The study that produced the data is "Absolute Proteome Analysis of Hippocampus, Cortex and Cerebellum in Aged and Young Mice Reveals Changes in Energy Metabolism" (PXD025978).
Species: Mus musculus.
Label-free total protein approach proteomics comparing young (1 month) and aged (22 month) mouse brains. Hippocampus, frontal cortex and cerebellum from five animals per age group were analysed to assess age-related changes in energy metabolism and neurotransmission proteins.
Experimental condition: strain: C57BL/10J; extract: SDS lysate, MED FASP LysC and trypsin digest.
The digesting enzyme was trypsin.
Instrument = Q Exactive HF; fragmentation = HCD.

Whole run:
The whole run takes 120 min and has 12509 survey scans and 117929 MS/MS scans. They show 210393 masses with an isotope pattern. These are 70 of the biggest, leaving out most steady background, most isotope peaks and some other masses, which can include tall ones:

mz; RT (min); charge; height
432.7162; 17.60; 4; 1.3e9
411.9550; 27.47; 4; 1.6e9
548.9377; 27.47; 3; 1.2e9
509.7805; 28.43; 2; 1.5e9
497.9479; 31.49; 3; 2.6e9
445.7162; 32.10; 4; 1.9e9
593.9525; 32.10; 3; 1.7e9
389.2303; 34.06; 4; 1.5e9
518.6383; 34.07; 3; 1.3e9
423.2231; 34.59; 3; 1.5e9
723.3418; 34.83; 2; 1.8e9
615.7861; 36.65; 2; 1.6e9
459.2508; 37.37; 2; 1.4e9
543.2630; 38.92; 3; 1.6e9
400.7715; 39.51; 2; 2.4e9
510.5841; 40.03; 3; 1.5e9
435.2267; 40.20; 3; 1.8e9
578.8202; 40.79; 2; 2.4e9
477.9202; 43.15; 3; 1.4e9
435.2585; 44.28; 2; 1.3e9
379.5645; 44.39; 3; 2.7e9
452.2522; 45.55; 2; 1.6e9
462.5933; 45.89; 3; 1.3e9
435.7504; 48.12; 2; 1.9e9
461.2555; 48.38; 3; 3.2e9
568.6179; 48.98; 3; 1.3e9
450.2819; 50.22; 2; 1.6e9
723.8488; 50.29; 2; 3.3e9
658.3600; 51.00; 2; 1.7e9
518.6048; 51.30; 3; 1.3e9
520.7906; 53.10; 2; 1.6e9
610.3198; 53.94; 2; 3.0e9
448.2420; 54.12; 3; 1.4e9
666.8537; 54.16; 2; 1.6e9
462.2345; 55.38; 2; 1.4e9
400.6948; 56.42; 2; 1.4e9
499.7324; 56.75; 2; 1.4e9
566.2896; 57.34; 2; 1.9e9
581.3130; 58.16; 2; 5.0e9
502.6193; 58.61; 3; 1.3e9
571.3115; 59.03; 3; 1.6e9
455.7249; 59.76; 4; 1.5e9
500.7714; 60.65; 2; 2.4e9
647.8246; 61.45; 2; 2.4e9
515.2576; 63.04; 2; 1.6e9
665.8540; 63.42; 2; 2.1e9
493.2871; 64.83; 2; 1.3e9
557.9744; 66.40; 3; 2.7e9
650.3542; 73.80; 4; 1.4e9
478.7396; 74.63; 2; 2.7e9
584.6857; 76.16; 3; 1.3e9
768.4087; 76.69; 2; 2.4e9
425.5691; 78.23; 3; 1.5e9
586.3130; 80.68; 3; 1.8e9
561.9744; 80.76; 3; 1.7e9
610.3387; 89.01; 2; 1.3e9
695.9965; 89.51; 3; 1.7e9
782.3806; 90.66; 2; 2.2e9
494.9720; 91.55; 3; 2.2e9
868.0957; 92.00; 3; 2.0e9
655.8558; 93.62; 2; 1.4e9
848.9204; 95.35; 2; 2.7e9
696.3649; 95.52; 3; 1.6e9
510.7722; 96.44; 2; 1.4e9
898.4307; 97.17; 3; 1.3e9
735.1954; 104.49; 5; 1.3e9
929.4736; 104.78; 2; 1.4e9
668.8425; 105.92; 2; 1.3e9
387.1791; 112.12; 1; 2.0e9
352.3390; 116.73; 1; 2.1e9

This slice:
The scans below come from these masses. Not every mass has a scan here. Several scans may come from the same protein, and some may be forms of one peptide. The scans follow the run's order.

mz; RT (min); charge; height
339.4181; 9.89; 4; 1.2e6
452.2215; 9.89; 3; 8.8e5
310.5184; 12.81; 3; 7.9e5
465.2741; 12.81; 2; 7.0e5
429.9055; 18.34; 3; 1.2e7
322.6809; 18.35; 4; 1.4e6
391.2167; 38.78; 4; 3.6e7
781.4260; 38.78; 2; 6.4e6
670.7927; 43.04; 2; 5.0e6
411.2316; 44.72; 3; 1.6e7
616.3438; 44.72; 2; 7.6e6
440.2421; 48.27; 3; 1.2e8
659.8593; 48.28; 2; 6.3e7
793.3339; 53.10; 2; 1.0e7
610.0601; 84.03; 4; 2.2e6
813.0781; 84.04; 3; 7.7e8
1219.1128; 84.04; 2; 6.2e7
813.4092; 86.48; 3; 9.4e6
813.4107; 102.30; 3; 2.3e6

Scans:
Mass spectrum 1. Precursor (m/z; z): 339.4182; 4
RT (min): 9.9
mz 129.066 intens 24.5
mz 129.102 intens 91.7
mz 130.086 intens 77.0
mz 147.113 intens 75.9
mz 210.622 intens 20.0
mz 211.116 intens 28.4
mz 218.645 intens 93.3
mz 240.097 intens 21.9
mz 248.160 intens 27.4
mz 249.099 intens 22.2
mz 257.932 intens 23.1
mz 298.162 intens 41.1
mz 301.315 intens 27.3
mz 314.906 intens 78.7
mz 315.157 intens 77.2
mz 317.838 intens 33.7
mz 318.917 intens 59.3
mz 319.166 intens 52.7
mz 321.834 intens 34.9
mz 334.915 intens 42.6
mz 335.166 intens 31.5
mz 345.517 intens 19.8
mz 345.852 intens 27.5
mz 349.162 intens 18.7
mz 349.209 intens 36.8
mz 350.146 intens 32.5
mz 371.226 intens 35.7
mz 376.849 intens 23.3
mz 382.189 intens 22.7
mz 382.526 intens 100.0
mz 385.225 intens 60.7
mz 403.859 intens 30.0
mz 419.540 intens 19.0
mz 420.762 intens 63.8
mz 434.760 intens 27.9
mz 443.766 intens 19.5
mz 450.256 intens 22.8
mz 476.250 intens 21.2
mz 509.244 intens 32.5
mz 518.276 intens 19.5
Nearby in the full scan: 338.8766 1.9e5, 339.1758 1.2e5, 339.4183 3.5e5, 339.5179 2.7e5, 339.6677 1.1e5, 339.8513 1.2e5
Leading candidate: QQM[Oxidation]AREYREK (prob. 0.90)
Annotated peaks: [(147.113, "y1"), (298.162, "y4^2+"), (476.250, "y7^2+"), (317.838, "y7^3+"), (129.102, "y1-H2O"), (130.086, "y1-NH3"), (240.097, "b2-NH3"), (334.915, "precursor-H2O^4+"), (335.166, "precursor-NH3^4+")]

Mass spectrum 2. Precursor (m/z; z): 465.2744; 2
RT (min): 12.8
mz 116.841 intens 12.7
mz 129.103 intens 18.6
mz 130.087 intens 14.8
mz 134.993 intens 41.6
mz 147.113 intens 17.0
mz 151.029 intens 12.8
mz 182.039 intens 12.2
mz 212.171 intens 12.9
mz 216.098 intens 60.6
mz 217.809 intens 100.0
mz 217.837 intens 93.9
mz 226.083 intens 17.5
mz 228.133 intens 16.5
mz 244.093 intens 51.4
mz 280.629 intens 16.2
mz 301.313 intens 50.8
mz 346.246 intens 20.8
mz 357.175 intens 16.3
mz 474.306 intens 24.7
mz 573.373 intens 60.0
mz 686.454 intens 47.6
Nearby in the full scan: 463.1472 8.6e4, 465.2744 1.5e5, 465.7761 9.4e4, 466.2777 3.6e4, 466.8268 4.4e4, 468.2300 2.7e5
Leading candidate: NELVQKAK (prob. 0.99)
Annotated peaks: [(147.113, "y1"), (346.246, "y3"), (474.306, "y4"), (573.373, "y5"), (686.454, "y6"), (244.093, "b2"), (357.175, "b3"), (129.103, "y1-H2O"), (130.087, "y1-NH3"), (226.083, "b2-H2O"), (216.098, "a2"), (228.133, "int. VQ")]

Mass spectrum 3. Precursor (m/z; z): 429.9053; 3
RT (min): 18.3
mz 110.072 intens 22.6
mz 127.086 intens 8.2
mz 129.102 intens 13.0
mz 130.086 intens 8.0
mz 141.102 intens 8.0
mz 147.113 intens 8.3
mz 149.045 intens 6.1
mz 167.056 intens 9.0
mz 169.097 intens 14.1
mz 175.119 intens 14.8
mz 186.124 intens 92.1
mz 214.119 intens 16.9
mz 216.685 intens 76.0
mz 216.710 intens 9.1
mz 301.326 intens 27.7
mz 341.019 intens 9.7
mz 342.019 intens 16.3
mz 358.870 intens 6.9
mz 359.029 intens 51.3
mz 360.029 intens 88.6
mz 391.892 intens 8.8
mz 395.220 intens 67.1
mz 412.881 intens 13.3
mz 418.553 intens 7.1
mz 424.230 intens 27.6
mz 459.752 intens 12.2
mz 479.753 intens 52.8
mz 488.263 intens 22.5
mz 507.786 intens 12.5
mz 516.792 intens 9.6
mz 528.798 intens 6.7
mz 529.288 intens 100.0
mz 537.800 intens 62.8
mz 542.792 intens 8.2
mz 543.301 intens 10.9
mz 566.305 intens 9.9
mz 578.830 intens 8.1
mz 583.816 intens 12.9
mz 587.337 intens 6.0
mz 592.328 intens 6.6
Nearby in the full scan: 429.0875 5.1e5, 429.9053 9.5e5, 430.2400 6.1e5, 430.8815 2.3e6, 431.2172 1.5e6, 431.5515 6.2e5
Leading candidate: NVVGARRSSWR (prob. 0.99)
Annotated peaks: [(175.119, "y1"), (424.230, "y6^2+"), (459.752, "y7^2+"), (488.263, "y8^2+"), (537.800, "y9^2+"), (358.870, "y9^3+"), (587.337, "y10^2+"), (391.892, "y10^3+"), (214.119, "b2"), (479.753, "y8-NH3^2+"), (528.798, "y9-H2O^2+"), (529.288, "y9-NH3^2+"), (578.830, "y10-NH3^2+"), (186.124, "a2")]

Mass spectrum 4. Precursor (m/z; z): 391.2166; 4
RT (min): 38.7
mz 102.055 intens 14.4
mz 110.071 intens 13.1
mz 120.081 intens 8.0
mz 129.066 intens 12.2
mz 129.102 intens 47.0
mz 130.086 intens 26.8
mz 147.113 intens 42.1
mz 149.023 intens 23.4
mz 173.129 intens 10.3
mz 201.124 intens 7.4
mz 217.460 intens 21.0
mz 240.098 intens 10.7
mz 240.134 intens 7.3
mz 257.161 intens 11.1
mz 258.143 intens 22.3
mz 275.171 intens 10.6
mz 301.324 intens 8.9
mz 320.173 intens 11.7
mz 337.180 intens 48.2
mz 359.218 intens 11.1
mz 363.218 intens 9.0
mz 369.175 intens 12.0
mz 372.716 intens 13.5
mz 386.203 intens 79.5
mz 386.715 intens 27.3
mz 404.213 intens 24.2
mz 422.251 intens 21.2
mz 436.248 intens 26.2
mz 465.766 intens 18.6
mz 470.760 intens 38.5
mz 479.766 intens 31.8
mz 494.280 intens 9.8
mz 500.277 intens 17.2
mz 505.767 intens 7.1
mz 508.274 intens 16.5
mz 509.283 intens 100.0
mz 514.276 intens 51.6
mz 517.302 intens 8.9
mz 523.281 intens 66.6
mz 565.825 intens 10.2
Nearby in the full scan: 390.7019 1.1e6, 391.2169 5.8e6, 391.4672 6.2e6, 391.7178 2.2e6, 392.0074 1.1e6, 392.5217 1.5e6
Leading candidate: RSSWRVVSSIEQK (prob. 0.99)
Annotated peaks: [(147.113, "y1"), (275.171, "y2"), (404.213, "y3"), (517.302, "y4"), (337.180, "b5^2+"), (386.715, "b6^2+"), (258.143, "b6^3+"), (436.248, "b7^2+"), (479.766, "b8^2+"), (523.281, "b9^2+"), (129.102, "y1-H2O"), (130.086, "y1-NH3"), (257.161, "y2-H2O"), (386.203, "y3-H2O"), (500.277, "y4-NH3"), (470.760, "b8-H2O^2+"), (514.276, "b9-H2O^2+"), (173.129, "int. SI-CO"), (201.124, "int. SI"), (102.055, "imm E")]

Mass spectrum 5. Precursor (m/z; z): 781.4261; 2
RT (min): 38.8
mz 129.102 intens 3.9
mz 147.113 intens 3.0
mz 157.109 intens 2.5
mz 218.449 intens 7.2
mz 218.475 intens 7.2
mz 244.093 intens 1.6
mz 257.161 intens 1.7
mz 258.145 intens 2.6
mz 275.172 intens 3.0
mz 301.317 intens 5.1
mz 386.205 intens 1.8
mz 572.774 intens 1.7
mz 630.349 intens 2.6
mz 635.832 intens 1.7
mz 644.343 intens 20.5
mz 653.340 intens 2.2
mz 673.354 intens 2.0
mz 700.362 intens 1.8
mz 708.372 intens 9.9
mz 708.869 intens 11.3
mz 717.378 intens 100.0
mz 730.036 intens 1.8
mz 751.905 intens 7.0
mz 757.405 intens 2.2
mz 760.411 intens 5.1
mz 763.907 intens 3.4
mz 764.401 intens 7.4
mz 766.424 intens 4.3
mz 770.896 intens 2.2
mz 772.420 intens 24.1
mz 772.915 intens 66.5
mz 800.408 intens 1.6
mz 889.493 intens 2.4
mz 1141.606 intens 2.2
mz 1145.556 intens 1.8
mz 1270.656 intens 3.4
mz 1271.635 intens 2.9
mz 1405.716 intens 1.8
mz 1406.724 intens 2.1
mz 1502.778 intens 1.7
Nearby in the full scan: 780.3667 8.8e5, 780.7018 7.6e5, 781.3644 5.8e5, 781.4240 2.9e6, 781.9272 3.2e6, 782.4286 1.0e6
Leading candidate: RSSWRVVSSIEQK (prob. 0.90)
Annotated peaks: [(147.113, "y1"), (275.172, "y2"), (889.493, "y8"), (1405.716, "y12"), (673.354, "b5"), (772.420, "b6"), (644.343, "b11^2+"), (708.372, "b12^2+"), (129.102, "y1-H2O"), (257.161, "y2-H2O"), (258.145, "y2-NH3"), (386.205, "y3-H2O"), (1141.606, "b10-NH3"), (1270.656, "b11-NH3"), (635.832, "b11-NH3^2+"), (772.915, "precursor-NH3^2+"), (708.869, "b12^2+ M+1"), (1406.724, "y12 M+1")]

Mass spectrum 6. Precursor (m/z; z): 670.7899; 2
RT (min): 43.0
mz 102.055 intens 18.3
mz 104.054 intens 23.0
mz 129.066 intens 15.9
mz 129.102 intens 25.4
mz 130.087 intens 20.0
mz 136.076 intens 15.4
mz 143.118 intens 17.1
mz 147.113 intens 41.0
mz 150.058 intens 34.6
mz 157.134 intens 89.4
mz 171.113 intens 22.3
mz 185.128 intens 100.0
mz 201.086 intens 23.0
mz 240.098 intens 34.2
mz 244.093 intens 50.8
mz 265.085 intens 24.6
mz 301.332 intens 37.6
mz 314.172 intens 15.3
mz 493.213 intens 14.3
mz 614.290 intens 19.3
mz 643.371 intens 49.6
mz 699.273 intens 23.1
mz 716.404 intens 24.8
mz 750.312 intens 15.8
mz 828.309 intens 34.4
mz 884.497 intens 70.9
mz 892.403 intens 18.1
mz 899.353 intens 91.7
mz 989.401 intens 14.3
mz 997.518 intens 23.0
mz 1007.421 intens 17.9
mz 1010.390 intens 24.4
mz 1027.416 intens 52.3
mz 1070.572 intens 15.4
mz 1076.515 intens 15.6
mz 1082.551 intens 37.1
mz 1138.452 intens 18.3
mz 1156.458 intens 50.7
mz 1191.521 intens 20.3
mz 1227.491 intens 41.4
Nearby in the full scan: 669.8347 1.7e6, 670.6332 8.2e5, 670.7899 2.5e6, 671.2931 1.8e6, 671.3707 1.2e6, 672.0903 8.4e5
Leading candidate: LAEQAERYDDM (prob. 0.99)
Annotated peaks: [(150.058, "y1"), (265.085, "y2"), (699.273, "y5"), (828.309, "y6"), (899.353, "y7"), (1027.416, "y8"), (1156.458, "y9"), (1227.491, "y10"), (185.128, "b2"), (314.172, "b3"), (1076.515, "b9"), (1191.521, "b10"), (1010.390, "y8-NH3"), (1138.452, "y9-H2O"), (157.134, "a2"), (201.086, "int. AE"), (102.055, "imm E"), (104.054, "imm M"), (136.076, "imm Y")]

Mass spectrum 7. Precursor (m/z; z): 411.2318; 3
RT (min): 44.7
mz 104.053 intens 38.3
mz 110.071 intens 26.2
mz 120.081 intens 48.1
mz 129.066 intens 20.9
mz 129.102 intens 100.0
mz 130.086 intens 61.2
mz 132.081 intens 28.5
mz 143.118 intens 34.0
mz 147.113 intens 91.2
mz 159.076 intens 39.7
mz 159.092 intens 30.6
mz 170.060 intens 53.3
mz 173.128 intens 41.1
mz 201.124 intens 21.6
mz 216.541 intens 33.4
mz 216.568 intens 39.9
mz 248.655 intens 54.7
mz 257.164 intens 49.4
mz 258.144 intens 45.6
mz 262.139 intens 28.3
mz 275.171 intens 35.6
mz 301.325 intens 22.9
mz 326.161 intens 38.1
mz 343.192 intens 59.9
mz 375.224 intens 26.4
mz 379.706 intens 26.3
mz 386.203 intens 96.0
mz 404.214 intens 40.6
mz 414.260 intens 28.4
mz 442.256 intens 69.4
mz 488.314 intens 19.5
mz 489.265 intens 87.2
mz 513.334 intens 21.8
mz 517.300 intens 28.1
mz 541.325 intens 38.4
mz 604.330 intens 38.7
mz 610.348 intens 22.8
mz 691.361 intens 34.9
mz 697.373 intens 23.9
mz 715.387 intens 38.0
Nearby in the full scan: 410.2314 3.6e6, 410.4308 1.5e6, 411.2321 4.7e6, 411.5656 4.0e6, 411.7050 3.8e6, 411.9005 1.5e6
Against scan 4, this peptide measures about 330.16 Da lighter. The peaks in common include that scan's y1, y2, y3 and y4.
Leading candidate: WRVVSSIEQK (prob. 0.99)
Annotated peaks: [(147.113, "y1"), (275.171, "y2"), (404.214, "y3"), (517.300, "y4"), (604.330, "y5"), (691.361, "y6"), (442.256, "b3"), (541.325, "b4"), (715.387, "b6"), (129.102, "y1-H2O"), (130.086, "y1-NH3"), (258.144, "y2-NH3"), (386.203, "y3-H2O"), (326.161, "b2-NH3"), (610.348, "b5-H2O"), (697.373, "b6-H2O"), (414.260, "a3"), (173.128, "int. SI-CO"), (201.124, "int. SI"), (159.092, "imm W")]

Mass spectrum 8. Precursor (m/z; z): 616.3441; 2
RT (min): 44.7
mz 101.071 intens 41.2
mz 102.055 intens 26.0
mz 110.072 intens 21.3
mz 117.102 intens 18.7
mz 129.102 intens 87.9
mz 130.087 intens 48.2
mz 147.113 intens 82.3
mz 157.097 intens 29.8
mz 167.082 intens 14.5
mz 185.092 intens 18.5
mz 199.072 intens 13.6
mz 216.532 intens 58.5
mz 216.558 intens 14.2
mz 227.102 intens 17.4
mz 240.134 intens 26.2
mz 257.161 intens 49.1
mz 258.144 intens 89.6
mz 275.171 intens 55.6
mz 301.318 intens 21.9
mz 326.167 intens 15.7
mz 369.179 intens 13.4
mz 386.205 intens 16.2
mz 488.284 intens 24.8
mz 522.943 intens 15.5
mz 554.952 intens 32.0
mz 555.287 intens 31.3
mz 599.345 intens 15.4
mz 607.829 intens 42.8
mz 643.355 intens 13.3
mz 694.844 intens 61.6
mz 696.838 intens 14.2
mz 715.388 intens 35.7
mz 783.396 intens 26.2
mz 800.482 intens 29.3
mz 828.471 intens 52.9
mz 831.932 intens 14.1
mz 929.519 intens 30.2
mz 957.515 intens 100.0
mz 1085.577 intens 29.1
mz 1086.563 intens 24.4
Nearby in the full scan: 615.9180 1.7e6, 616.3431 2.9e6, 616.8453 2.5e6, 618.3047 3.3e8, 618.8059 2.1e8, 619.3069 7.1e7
Same neutral mass as scan 7, at another charge and at about the same time. The peaks in common include scan 7's b6, y1 and y2.
Leading candidate: WRVVSSIEQK (prob. 0.85)
Annotated peaks: [(147.113, "y1"), (275.171, "y2"), (715.388, "b6"), (828.471, "b7"), (957.515, "b8"), (1085.577, "b9"), (129.102, "y1-H2O"), (130.087, "y1-NH3"), (257.161, "y2-H2O"), (258.144, "y2-NH3"), (386.205, "y3-H2O"), (800.482, "a7"), (929.519, "a8"), (607.829, "precursor-NH3^2+"), (101.071, "imm Q"), (102.055, "imm E")]

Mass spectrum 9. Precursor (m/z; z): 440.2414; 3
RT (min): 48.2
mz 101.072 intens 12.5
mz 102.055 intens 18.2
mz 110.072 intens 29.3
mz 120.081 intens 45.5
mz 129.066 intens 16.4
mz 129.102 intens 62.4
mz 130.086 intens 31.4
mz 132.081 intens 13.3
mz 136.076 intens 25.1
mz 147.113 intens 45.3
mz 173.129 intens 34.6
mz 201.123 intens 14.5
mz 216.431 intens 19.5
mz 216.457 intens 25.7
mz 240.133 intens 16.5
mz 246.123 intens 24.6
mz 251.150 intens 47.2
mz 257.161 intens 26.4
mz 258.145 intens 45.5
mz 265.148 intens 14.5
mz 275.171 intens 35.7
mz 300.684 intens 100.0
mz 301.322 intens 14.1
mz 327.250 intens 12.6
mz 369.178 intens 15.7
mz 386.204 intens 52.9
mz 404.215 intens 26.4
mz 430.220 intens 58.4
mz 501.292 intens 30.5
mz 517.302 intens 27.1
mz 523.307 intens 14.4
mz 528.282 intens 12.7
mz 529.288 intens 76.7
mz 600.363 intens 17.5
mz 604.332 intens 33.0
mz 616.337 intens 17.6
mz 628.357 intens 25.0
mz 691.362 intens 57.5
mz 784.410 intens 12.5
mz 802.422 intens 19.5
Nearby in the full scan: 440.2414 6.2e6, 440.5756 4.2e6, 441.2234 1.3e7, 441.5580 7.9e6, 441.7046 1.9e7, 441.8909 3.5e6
Compared with scan 8, this peptide measures about 87.03 Da heavier. Shared peaks include scan 8's y1 and y2. Shifted by that mass: that scan's b6 to 802.422 (b7 here).
Leading candidate: SWRVVSSIEQK (prob. 0.99)
Annotated peaks: [(147.113, "y1"), (275.171, "y2"), (404.215, "y3"), (517.302, "y4"), (604.332, "y5"), (691.362, "y6"), (523.307, "y9^2+"), (430.220, "b3"), (529.288, "b4"), (265.148, "b4^2+"), (628.357, "b5"), (802.422, "b7"), (129.102, "y1-H2O"), (130.086, "y1-NH3"), (257.161, "y2-H2O"), (258.145, "y2-NH3"), (386.204, "y3-H2O"), (784.410, "b7-H2O"), (246.123, "a2"), (501.292, "a4"), (600.363, "a5"), (173.129, "int. SI-CO"), (201.123, "int. SI"), (101.072, "imm Q"), (102.055, "imm E")]

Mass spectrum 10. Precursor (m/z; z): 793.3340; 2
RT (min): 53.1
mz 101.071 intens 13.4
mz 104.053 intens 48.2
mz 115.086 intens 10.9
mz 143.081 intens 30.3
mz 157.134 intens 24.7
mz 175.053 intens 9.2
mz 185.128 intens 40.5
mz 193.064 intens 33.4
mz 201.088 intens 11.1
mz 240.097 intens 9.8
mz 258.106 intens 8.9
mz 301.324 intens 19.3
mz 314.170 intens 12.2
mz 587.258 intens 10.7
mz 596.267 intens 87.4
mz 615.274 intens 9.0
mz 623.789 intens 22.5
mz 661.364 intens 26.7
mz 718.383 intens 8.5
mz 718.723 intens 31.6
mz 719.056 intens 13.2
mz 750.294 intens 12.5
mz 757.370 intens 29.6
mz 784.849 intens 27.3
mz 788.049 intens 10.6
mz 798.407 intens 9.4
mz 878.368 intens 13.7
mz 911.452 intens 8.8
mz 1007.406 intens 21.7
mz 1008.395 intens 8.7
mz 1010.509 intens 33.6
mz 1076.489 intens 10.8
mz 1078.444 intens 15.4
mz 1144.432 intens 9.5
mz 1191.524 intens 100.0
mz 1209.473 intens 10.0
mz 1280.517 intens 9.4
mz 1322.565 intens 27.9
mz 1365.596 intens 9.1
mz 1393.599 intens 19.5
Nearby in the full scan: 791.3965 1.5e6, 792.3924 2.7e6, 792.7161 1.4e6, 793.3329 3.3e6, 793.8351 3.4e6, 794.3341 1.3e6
Compared with scan 6, this peptide measures about 245.09 Da heavier. The peaks in common include that scan's b2, b3 and b10. Shifted by that mass: scan 6's y7 to 1144.432 (y10 here).
Leading candidate: LAEQAERYDDMAAC (prob. 0.99)
Annotated peaks: [(193.064, "y2"), (1144.432, "y10"), (185.128, "b2"), (314.170, "b3"), (798.407, "b7"), (1076.489, "b9"), (1191.524, "b10"), (596.267, "b10^2+"), (1322.565, "b11"), (1393.599, "b12"), (175.053, "y2-H2O"), (587.258, "b10-H2O^2+"), (157.134, "a2"), (115.086, "int. AA-CO"), (143.081, "int. AA"), (201.088, "int. AE"), (240.097, "int. EQ-H2O"), (258.106, "int. EQ"), (101.071, "imm Q"), (104.053, "imm M")]

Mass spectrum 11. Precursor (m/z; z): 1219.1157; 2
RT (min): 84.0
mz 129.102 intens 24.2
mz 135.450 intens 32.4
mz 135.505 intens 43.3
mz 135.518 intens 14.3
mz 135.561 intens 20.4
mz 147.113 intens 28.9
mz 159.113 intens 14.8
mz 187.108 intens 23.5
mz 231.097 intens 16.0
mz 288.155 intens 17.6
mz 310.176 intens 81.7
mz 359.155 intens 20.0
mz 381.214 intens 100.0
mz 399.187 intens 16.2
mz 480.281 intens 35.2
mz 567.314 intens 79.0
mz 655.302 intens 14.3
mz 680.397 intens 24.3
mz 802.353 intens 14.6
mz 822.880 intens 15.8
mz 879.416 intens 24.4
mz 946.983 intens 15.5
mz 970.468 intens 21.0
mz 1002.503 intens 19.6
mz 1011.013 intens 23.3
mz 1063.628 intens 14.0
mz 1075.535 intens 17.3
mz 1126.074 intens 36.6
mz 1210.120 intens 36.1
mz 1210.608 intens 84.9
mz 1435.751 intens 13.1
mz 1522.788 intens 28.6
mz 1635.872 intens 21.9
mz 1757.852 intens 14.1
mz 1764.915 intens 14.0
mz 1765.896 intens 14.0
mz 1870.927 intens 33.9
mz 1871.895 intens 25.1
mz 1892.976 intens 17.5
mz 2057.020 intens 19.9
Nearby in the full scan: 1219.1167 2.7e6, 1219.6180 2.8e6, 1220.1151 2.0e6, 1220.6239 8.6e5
Leading candidate: SVTEQGAELSNEERNLLSVAYK (prob. 0.99)
Annotated peaks: [(147.113, "y1"), (310.176, "y2"), (381.214, "y3"), (480.281, "y4"), (567.314, "y5"), (680.397, "y6"), (1063.628, "y9"), (1435.751, "y12"), (1522.788, "y13"), (1635.872, "y14"), (1764.915, "y15"), (1892.976, "y17"), (946.983, "y17^2+"), (1011.013, "y18^2+"), (1075.535, "y19^2+"), (1126.074, "y20^2+"), (187.108, "b2"), (288.155, "b3"), (802.353, "b8"), (822.880, "b15^2+"), (1757.852, "b16"), (879.416, "b16^2+"), (1870.927, "b17"), (2057.020, "b19"), (129.102, "y1-H2O"), (1002.503, "y18-NH3^2+"), (399.187, "b4-H2O"), (655.302, "b7-H2O"), (970.468, "b18-H2O^2+"), (159.113, "a2"), (1210.120, "precursor-H2O^2+"), (1210.608, "precursor-NH3^2+"), (231.097, "int. TE"), (359.155, "int. TEQ")]

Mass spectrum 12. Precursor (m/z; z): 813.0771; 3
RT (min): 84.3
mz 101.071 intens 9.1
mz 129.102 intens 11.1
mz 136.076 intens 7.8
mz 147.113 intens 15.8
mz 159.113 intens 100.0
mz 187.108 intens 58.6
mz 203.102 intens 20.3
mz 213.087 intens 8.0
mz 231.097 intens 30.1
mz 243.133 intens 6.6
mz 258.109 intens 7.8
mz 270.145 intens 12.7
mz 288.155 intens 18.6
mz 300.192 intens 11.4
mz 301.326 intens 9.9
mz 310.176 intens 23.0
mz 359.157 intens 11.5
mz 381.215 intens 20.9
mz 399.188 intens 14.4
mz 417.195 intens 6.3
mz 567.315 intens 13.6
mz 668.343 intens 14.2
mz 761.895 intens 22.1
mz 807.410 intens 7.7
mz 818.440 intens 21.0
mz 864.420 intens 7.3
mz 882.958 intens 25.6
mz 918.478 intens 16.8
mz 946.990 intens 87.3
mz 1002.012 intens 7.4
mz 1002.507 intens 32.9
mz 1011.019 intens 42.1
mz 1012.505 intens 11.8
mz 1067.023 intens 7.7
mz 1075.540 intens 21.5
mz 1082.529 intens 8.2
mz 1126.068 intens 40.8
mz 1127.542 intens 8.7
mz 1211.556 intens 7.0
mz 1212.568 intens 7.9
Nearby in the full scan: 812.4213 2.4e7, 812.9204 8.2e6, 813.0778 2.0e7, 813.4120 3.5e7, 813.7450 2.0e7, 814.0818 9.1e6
Same neutral mass as scan 11, in a different charge state and at about the same time. Recurring here: that scan's y1, y2, y3, y5, y17^2+, y18^2+, y19^2+ and y20^2+.
Leading candidate: SVTEQGAELSNEERNLLSVAYK (prob. 0.99)
Annotated peaks: [(147.113, "y1"), (310.176, "y2"), (381.215, "y3"), (567.315, "y5"), (761.895, "y13^2+"), (818.440, "y14^2+"), (882.958, "y15^2+"), (918.478, "y16^2+"), (946.990, "y17^2+"), (1011.019, "y18^2+"), (1075.540, "y19^2+"), (1126.068, "y20^2+"), (187.108, "b2"), (288.155, "b3"), (417.195, "b4"), (129.102, "y1-H2O"), (1002.012, "y18-H2O^2+"), (1002.507, "y18-NH3^2+"), (1067.023, "y19-NH3^2+"), (270.145, "b3-H2O"), (399.188, "b4-H2O"), (159.113, "a2"), (807.410, "precursor-NH3^3+"), (203.102, "int. TE-CO"), (213.087, "int. TE-H2O"), (231.097, "int. TE"), (243.133, "int. EL"), (258.109, "int. EQ"), (300.192, "int. LSV"), (359.157, "int. TEQ"), (101.071, "imm Q"), (136.076, "imm Y")]

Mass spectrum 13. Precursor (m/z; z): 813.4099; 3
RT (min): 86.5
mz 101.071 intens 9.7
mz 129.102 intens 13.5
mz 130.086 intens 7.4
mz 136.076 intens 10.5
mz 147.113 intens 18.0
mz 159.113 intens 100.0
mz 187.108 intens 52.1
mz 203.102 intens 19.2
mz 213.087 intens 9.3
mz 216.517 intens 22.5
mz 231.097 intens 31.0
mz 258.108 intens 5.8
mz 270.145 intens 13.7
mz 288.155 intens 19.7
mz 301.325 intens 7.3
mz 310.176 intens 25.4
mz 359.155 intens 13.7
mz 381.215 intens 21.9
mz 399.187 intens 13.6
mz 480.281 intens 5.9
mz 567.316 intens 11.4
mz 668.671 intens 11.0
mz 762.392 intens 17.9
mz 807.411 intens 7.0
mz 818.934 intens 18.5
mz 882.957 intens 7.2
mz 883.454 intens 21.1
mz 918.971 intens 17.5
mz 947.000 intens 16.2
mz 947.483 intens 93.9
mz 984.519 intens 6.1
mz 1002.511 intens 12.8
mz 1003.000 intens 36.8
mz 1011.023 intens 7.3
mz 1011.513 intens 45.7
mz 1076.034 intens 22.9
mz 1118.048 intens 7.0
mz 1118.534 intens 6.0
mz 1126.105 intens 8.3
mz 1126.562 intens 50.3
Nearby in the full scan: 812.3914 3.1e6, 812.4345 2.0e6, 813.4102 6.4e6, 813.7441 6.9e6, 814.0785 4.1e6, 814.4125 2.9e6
Compared with scan 11, the neutral mass is about 0.99 Da heavier. Recurring here: scan 11's b2, b3, y1, y2, y3, y4 and y5. Moved by the same mass, divided by the ion's charge: scan 11's y17^2+ to 947.483, y18^2+ to 1011.513, y19^2+ to 1076.034, y20^2+ to 1126.562.
Leading candidate: SVTEQGAELSNEERN[Deamidated]LLSVAYK (prob. 0.55); else SVTEQGAELSN[Deamidated]EERNLLSVAYK (prob. 0.40)
Annotated peaks for the leading candidate: [(147.113, "y1"), (310.176, "y2"), (381.215, "y3"), (480.281, "y4"), (567.316, "y5"), (762.392, "y13^2+"), (818.934, "y14^2+"), (883.454, "y15^2+"), (918.971, "y16^2+"), (947.483, "y17^2+"), (1011.513, "y18^2+"), (1076.034, "y19^2+"), (1126.562, "y20^2+"), (187.108, "b2"), (288.155, "b3"), (129.102, "y1-H2O"), (130.086, "y1-NH3"), (1002.511, "y18-H2O^2+"), (1003.000, "y18-NH3^2+"), (1118.048, "y20-NH3^2+"), (270.145, "b3-H2O"), (399.187, "b4-H2O"), (159.113, "a2"), (807.411, "precursor-H2O^3+"), (203.102, "int. TE-CO"), (213.087, "int. TE-H2O"), (231.097, "int. TE"), (258.108, "int. EQ"), (359.155, "int. TEQ"), (101.071, "imm Q"), (136.076, "imm Y")]

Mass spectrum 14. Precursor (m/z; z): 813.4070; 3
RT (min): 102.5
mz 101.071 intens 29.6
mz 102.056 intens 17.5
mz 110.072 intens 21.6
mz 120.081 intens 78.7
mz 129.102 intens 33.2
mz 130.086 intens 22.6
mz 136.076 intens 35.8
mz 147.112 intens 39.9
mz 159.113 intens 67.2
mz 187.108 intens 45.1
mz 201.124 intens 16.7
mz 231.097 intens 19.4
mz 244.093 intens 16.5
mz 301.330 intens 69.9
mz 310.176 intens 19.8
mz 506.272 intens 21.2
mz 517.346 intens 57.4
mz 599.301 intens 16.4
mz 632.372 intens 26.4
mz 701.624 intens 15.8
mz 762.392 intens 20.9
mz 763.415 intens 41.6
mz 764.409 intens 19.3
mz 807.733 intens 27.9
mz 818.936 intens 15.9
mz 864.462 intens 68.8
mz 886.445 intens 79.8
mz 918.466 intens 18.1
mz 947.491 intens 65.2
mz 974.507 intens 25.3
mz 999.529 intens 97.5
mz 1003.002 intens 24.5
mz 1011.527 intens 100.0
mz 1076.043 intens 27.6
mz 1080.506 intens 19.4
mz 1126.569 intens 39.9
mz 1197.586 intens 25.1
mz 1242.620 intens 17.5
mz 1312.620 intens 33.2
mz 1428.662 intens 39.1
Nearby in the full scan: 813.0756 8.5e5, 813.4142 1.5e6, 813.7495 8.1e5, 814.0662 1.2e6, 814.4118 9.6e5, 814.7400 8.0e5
Leading candidate: SVTEQGAELSNEERN[Deamidated]LLSVAYK (prob. 0.45); else SVTEQGAELSN[Deamidated]EERNLLSVAYK (prob. 0.35)
Annotated peaks for the leading candidate: [(147.112, "y1"), (310.176, "y2"), (762.392, "y13^2+"), (818.936, "y14^2+"), (947.491, "y17^2+"), (1011.527, "y18^2+"), (1076.043, "y19^2+"), (1126.569, "y20^2+"), (187.108, "b2"), (129.102, "y1-H2O"), (130.086, "y1-NH3"), (1003.002, "y18-NH3^2+"), (159.113, "a2"), (807.733, "precursor-NH3^3+"), (101.071, "imm Q"), (102.056, "imm E"), (136.076, "imm Y")]

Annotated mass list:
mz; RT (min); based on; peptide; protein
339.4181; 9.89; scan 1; QQM[Oxidation]AREYREK; Ywhaz
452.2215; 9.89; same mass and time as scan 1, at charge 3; QQM[Oxidation]AREYREK; Ywhaz
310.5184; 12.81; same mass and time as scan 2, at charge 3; NELVQKAK; Ywhaz
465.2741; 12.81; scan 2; NELVQKAK; Ywhaz
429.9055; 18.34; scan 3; NVVGARRSSWR; Ywhaz (or a close relative)
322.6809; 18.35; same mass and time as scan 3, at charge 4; NVVGARRSSWR; Ywhaz (or a close relative)
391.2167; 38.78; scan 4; RSSWRVVSSIEQK; Ywhaz
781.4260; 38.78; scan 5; RSSWRVVSSIEQK; Ywhaz
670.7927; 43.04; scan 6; LAEQAERYDDM; Ywhaz (or a close relative)
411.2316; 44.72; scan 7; WRVVSSIEQK; Ywhaz
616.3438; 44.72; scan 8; WRVVSSIEQK; Ywhaz
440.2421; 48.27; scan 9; SWRVVSSIEQK; Ywhaz
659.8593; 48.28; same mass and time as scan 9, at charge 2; SWRVVSSIEQK; Ywhaz
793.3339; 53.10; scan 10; LAEQAERYDDMAAC; Ywhaz
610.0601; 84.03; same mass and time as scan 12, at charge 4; SVTEQGAELSNEERNLLSVAYK; Ywhaz
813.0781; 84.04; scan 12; SVTEQGAELSNEERNLLSVAYK; Ywhaz
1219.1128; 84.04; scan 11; SVTEQGAELSNEERNLLSVAYK; Ywhaz
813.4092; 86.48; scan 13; SVTEQGAELSNEERN[Deamidated]LLSVAYK (site uncertain); Ywhaz
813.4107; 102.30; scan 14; SVTEQGAELSNEERN[Deamidated]LLSVAYK (only a guess); Ywhaz, if the peptide is right

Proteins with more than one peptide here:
- Scans 1, 2, 3, 4, 5, 6, 7, 8, 9, 10, 11, 12 and 13: 9 peptides of 14-3-3 protein zeta/delta (Ywhaz, P63101). These scans cover residues 4-25, 28-68 and 76-85 of its 245 residues. 2 of the peptides could also come from a close relative. Scan 14 may belong here too.